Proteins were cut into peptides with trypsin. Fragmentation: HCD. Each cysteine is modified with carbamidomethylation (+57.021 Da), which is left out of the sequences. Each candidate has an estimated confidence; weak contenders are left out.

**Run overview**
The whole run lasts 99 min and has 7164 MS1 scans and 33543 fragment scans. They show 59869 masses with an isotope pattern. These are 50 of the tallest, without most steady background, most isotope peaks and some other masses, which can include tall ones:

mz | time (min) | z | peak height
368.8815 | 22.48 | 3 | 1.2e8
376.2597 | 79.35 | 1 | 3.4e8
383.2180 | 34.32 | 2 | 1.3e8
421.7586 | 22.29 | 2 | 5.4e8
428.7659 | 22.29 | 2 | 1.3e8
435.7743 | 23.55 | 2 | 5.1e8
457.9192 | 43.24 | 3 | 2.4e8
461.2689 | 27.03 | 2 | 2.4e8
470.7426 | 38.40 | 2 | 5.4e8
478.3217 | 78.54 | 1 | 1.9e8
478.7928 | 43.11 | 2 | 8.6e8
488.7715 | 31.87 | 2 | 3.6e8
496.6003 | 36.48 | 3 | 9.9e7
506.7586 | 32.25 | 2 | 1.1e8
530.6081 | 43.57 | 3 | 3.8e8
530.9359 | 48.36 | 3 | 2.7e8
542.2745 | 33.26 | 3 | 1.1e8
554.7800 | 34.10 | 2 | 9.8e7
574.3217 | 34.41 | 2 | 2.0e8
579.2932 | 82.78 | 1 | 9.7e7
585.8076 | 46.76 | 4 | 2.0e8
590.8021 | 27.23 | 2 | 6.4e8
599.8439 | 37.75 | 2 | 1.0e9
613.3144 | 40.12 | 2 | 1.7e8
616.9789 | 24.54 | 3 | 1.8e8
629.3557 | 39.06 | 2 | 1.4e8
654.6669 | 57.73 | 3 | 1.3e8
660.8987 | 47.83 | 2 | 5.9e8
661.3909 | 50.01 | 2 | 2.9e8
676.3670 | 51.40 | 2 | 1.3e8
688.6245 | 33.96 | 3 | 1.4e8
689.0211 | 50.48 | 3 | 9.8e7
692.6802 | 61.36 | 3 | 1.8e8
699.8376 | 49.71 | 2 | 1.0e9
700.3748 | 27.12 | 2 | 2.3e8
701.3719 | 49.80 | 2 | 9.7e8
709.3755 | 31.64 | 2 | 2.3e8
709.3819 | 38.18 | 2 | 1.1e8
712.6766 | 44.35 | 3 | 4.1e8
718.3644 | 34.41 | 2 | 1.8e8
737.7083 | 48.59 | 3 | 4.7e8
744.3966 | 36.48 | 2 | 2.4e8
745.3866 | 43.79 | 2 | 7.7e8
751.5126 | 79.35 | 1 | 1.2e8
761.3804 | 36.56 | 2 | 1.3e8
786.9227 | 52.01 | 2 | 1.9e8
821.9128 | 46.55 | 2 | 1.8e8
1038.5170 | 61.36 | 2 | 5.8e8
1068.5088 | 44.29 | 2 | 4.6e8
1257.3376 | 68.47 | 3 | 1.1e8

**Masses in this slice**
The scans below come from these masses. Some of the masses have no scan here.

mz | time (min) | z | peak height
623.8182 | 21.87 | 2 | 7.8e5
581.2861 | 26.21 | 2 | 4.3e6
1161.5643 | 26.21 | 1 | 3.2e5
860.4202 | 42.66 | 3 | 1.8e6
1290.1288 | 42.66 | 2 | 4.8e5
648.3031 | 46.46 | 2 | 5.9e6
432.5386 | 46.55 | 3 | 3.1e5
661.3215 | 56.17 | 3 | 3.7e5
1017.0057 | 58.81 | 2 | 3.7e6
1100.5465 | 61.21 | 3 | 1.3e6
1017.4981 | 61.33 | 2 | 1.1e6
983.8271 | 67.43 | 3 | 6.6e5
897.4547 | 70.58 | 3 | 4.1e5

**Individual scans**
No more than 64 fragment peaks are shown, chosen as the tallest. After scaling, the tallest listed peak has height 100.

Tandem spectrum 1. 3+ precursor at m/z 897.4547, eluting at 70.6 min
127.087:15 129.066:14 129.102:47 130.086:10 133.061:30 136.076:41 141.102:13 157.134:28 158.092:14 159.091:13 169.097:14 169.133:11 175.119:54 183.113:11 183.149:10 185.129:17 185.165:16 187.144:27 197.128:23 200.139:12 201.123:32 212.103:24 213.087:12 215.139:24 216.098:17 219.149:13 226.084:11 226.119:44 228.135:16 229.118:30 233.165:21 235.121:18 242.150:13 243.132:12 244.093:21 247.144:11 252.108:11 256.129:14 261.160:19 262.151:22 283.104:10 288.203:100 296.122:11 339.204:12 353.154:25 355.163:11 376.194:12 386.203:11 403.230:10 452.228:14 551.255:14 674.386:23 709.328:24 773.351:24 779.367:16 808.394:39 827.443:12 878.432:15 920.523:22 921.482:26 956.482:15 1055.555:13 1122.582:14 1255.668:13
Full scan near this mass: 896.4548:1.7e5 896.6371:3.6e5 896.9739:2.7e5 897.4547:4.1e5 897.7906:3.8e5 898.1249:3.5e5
Sequence: TNHVADAVLFLASNDSDFVTGLDLR
Estimated confidence: 99%
What each peak is: 158.092: y1-NH3, 175.119: y1, 216.098: b2, 288.203: y2, 353.154: b3, 355.163: b7(2+), 386.203: y3-NH3, 403.230: y3, 452.228: b4, 674.386: y6, 709.328: b7, 808.394: b8, 920.523: y8, 921.482: b9, 1122.582: y10

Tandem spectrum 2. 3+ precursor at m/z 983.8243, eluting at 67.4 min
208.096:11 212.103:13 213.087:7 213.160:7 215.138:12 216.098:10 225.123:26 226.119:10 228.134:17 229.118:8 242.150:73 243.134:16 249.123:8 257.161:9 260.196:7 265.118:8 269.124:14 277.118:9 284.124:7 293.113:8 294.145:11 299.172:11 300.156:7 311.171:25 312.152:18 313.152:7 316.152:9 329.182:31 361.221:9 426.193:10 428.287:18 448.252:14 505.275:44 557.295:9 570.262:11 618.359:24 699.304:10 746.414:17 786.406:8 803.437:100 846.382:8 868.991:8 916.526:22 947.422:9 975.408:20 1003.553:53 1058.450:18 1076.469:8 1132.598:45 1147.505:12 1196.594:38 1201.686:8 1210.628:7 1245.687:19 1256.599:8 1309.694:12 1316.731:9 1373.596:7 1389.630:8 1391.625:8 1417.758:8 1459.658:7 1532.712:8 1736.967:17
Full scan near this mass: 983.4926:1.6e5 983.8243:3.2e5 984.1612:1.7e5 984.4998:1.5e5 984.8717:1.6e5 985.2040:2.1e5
Sequence: LQSLDPSNRDEFETALESLGQIGSSVR with an M+1 precursor
Estimated confidence: 98%
What each peak is: 213.087: internal-DP, 215.138: internal-LE-CO, 216.098: internal-QS, 225.123: b2-NH3, 229.118: internal-LD, 242.150: b2, 243.134: internal-LE, 249.123: internal-EF-CO, 257.161: y2-NH3, 277.118: internal-EF, 299.172: internal-LGQ, 311.171: b3-H2O, 312.152: b3-NH3, 316.152: internal-SLD, 329.182: b3, 361.221: y3, 448.252: y4, 505.275: y5, 557.295: b5, 570.262: internal-PSNRD, 618.359: y6, 699.304: internal-PSNRDE, 746.414: y7, 786.406: y8-NH3, 803.437: y8, 916.526: y9, 1003.553: y10, 1132.598: y11, 1196.594: y22(2+), 1245.687: y12, 1316.731: y13, 1417.758: y14

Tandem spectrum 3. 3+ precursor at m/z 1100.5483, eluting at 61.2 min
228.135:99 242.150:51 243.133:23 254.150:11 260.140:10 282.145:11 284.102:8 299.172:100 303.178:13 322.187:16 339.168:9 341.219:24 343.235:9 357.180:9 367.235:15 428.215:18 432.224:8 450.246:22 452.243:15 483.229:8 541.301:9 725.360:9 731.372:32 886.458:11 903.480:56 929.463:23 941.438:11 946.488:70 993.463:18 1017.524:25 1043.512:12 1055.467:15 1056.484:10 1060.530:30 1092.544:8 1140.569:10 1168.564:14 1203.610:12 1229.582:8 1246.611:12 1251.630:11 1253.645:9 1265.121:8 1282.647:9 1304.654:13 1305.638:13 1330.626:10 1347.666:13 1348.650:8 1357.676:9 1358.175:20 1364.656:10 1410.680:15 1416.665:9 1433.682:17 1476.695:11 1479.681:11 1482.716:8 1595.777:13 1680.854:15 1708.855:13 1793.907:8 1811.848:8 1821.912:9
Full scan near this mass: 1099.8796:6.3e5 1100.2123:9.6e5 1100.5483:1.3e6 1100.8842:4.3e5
Sequence: no reliable match

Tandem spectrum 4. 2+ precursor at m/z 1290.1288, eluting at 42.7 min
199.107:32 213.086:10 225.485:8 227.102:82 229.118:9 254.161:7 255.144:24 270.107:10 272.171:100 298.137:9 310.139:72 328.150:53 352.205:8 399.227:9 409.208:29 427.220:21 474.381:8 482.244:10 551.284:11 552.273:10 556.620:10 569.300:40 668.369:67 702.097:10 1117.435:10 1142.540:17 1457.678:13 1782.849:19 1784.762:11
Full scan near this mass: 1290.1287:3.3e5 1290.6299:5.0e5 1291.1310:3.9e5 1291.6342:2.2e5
Sequence: AAPETVVEPEVTVDSTNGDVPAEPR
Estimated confidence: 90%
What each peak is: 199.107: internal-PE-CO, 227.102: internal-PE, 229.118: internal-VE, 254.161: y2-H2O, 255.144: y2-NH3, 272.171: y2, 298.137: internal-APE, 310.139: internal-PET-H2O, 328.150: internal-PET, 427.220: internal-PETV, 551.284: b6-H2O, 552.273: y5-NH3, 569.300: b6, 668.369: b7, 1142.540: y11, 1457.678: y14, 1782.849: y17

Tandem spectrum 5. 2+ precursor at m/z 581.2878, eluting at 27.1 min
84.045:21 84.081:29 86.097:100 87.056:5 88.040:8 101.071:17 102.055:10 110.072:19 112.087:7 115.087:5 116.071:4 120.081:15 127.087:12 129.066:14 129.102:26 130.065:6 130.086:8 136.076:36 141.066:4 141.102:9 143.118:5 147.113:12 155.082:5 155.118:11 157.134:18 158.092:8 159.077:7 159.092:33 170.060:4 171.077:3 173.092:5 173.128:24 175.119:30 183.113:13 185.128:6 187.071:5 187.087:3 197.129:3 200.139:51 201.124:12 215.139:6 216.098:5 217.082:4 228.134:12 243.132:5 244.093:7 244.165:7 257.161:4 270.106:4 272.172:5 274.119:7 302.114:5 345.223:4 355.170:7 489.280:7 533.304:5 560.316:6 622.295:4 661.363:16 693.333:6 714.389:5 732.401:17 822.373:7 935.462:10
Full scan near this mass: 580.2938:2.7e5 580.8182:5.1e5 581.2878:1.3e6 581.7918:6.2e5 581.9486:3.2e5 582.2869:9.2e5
Sequence: GADWATASGAVR
Estimated confidence: 99%
What each peak is: 88.040: imm. D, 101.071: a2, 112.087: imm. R-NH3, 129.066: b2, 158.092: y1-NH3, 159.092: imm. W, 175.119: y1, 216.098: a3, 228.134: internal-GAV, 244.093: b3, 257.161: y2-NH3, 345.223: y3, 489.280: y5, 560.316: y6, 661.363: y7, 714.389: y8-H2O, 732.401: y8

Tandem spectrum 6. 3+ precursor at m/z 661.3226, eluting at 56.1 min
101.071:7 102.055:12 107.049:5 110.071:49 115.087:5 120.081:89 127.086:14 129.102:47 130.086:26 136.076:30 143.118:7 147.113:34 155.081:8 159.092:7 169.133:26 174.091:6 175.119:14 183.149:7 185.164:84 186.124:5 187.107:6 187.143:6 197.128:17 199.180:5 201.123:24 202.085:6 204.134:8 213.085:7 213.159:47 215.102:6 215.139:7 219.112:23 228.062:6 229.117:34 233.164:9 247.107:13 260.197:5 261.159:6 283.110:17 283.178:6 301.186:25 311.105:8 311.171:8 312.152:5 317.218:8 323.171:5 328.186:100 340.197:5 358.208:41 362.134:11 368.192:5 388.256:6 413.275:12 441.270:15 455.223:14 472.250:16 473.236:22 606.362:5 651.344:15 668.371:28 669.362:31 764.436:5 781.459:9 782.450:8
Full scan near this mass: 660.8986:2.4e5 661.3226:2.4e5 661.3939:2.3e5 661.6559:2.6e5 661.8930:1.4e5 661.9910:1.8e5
Sequence: M[+15.9949]YDPVGGEHFNIFAAGLK
Estimated confidence: 65%
What each peak is: 102.055: imm. E, 110.071: imm. H, 120.081: imm. F, 129.102: y1-H2O, 130.086: y1-NH3, 136.076: imm. Y, 147.113: y1, 247.107: b2-CH4SO, 260.197: y2, 283.110: a2, 311.105: b2, 311.171: internal-PVGG, 312.152: internal-DPV, 317.218: y3, 362.134: b3-CH4SO, 388.256: y4, 606.362: y6
Likely co-fragmented peptide: LVDLVIPVNGPGK [z=2] - 204.134: y2, 213.159: b2, 301.186: y3, 328.186: b3, 358.208: y4, 441.270: b4, 472.250: y5, 668.371: y7, 781.459: y8

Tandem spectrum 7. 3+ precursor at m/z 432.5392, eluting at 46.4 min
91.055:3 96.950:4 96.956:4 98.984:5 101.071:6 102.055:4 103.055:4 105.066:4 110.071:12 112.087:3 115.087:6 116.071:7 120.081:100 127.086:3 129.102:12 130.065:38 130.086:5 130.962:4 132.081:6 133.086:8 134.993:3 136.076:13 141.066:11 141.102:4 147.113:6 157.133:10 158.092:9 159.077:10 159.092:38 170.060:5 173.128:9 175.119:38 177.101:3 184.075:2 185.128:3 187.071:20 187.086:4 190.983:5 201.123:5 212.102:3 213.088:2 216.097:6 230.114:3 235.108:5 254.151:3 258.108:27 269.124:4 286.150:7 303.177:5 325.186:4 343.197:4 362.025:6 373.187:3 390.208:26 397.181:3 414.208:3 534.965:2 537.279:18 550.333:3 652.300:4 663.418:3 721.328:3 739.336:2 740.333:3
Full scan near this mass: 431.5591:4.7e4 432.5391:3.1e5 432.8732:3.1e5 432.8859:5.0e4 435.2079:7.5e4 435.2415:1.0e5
Sequence: ADAIWSDFSQR
Estimated confidence: 99%
What each peak is: 101.071: imm. Q, 112.087: imm. R-NH3, 120.081: imm. F, 157.133: internal-AI-CO, 158.092: y1-NH3, 159.077: a2, 159.092: imm. W, 175.119: y1, 185.128: internal-AI, 187.071: b2, 216.097: internal-SQ, 230.114: a3, 235.108: internal-FS, 258.108: b3, 286.150: y2-NH3, 303.177: y2, 373.187: y3-NH3, 390.208: y3, 537.279: y4, 652.300: y5, 721.328: y6-H2O, 739.336: y6

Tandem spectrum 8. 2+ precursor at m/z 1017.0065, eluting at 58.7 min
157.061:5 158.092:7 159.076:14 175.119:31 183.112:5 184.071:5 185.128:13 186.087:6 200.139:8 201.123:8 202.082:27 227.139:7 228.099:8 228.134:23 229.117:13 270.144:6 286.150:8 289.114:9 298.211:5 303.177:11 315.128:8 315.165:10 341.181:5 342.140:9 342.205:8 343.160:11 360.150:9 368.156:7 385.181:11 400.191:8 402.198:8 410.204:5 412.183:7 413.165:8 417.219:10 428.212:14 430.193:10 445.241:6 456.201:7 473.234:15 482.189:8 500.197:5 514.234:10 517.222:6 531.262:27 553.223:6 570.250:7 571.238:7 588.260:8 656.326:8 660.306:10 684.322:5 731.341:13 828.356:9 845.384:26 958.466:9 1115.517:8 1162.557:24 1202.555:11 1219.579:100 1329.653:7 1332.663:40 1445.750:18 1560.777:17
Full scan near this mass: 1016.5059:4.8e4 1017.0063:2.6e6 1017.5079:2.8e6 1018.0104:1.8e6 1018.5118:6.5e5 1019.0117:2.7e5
Sequence: ASSNLDLLGFGINAENNQR
Estimated confidence: 99%
What each peak is: 158.092: y1-NH3, 159.076: b2, 175.119: y1, 184.071: internal-SN-H2O, 186.087: internal-NA, 200.139: internal-NL-CO, 201.123: internal-LD-CO, 202.082: internal-SN, 228.099: b3-H2O, 228.134: internal-NL, 229.117: internal-LD, 286.150: y2-NH3, 289.114: internal-SSN, 303.177: y2, 315.128: internal-NAE, 315.165: internal-SNL, 342.140: b4-H2O, 343.160: internal-NLD, 360.150: b4, 400.191: y3-NH3, 402.198: internal-SSNL, 417.219: y3, 428.212: internal-INAE, 430.193: internal-SNLD, 445.241: a5, 473.234: b5, 514.234: y4-NH3, 531.262: y4, 570.250: b6-H2O, 571.238: b6-NH3, 588.260: b6, 660.306: y5, 684.322: b7-NH3, 731.341: y6, 828.356: y7-NH3, 845.384: y7, 958.466: y8, 1162.557: y10, 1202.555: y11-NH3, 1219.579: y11, 1332.663: y12, 1445.750: y13, 1560.777: y14

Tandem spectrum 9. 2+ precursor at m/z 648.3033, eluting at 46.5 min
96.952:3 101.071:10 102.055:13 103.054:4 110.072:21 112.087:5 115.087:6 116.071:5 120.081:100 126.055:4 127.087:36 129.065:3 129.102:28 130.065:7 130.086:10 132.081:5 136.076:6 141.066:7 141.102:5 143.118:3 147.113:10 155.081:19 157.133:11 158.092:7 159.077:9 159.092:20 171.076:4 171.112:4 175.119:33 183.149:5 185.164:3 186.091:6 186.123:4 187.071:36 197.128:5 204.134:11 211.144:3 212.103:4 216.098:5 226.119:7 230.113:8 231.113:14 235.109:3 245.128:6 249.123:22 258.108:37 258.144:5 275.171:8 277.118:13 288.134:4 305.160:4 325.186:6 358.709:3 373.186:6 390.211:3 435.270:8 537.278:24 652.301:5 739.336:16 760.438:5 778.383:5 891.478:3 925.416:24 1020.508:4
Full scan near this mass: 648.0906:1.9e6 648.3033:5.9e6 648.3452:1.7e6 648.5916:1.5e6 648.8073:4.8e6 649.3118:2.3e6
The same neutral mass as scan 7, in a different charge state and at about the same time. Shared peaks include scan 7's b2, b3, y1, y3, y4, y5 and y6.
Sequence: ADAIWSDFSQR
Estimated confidence: 99%
What each peak is: 101.071: imm. Q, 112.087: imm. R-NH3, 120.081: imm. F, 158.092: y1-NH3, 159.077: a2, 159.092: imm. W, 175.119: y1, 187.071: b2, 216.098: internal-SQ, 230.113: a3, 235.109: internal-FS, 258.108: b3, 373.186: y3-NH3, 390.211: y3, 537.278: y4, 652.301: y5, 739.336: y6, 925.416: y7

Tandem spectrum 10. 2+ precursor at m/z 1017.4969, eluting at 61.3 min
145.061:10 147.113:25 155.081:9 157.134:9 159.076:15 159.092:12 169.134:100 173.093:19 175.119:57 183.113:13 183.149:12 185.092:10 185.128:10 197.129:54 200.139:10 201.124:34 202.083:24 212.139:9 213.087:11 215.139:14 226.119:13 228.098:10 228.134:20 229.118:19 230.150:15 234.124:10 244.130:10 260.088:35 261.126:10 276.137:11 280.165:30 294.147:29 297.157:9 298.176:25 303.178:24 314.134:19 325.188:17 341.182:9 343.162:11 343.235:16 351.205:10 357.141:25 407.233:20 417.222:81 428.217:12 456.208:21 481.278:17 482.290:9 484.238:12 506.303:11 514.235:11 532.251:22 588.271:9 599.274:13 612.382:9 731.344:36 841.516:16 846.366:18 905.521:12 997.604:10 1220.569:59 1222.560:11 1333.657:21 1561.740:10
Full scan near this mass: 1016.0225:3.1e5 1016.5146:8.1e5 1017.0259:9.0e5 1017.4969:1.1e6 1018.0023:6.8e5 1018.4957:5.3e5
Compared with scan 8, the neutral mass is about 0.98 Da heavier. Recurring here: that scan's b2, b6, y1, y2, y3 and y6. Moved by the same mass: scan 8's y7 to 846.366, y11 to 1220.569, y12 to 1333.657.
Sequence: ASSNLDLLGFGIN[+0.9840]AENNQR
Estimated confidence: 55%
Alternatives: ASSNLDLLGFGINAEN[+0.9840]NQR [40%]
What each peak is, taking the likeliest candidate: 159.076: b2, 175.119: y1, 228.098: b3-H2O, 303.178: y2, 343.162: internal-NLD, 417.222: y3, 456.208: b5-NH3, 514.235: y4-NH3, 588.271: b6, 731.344: y6, 846.366: y7, 1220.569: y11, 1333.657: y12

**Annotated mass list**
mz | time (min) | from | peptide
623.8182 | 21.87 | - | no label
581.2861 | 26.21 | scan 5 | GADWATASGAVR
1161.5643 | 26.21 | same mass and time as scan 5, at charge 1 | GADWATASGAVR
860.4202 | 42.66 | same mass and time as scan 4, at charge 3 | AAPETVVEPEVTVDSTNGDVPAEPR
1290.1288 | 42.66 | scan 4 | AAPETVVEPEVTVDSTNGDVPAEPR
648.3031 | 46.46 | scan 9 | ADAIWSDFSQR
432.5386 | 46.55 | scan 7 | ADAIWSDFSQR
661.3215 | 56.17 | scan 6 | M[+15.9949]YDPVGGEHFNIFAAGLK (uncertain)
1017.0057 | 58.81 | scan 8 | ASSNLDLLGFGINAENNQR
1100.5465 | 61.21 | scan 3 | no label
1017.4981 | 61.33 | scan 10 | ASSNLDLLGFGIN[+0.9840]AENNQR (site uncertain)
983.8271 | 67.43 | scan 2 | LQSLDPSNRDEFETALESLGQIGSSVR with an M+1 precursor
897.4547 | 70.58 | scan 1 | TNHVADAVLFLASNDSDFVTGLDLR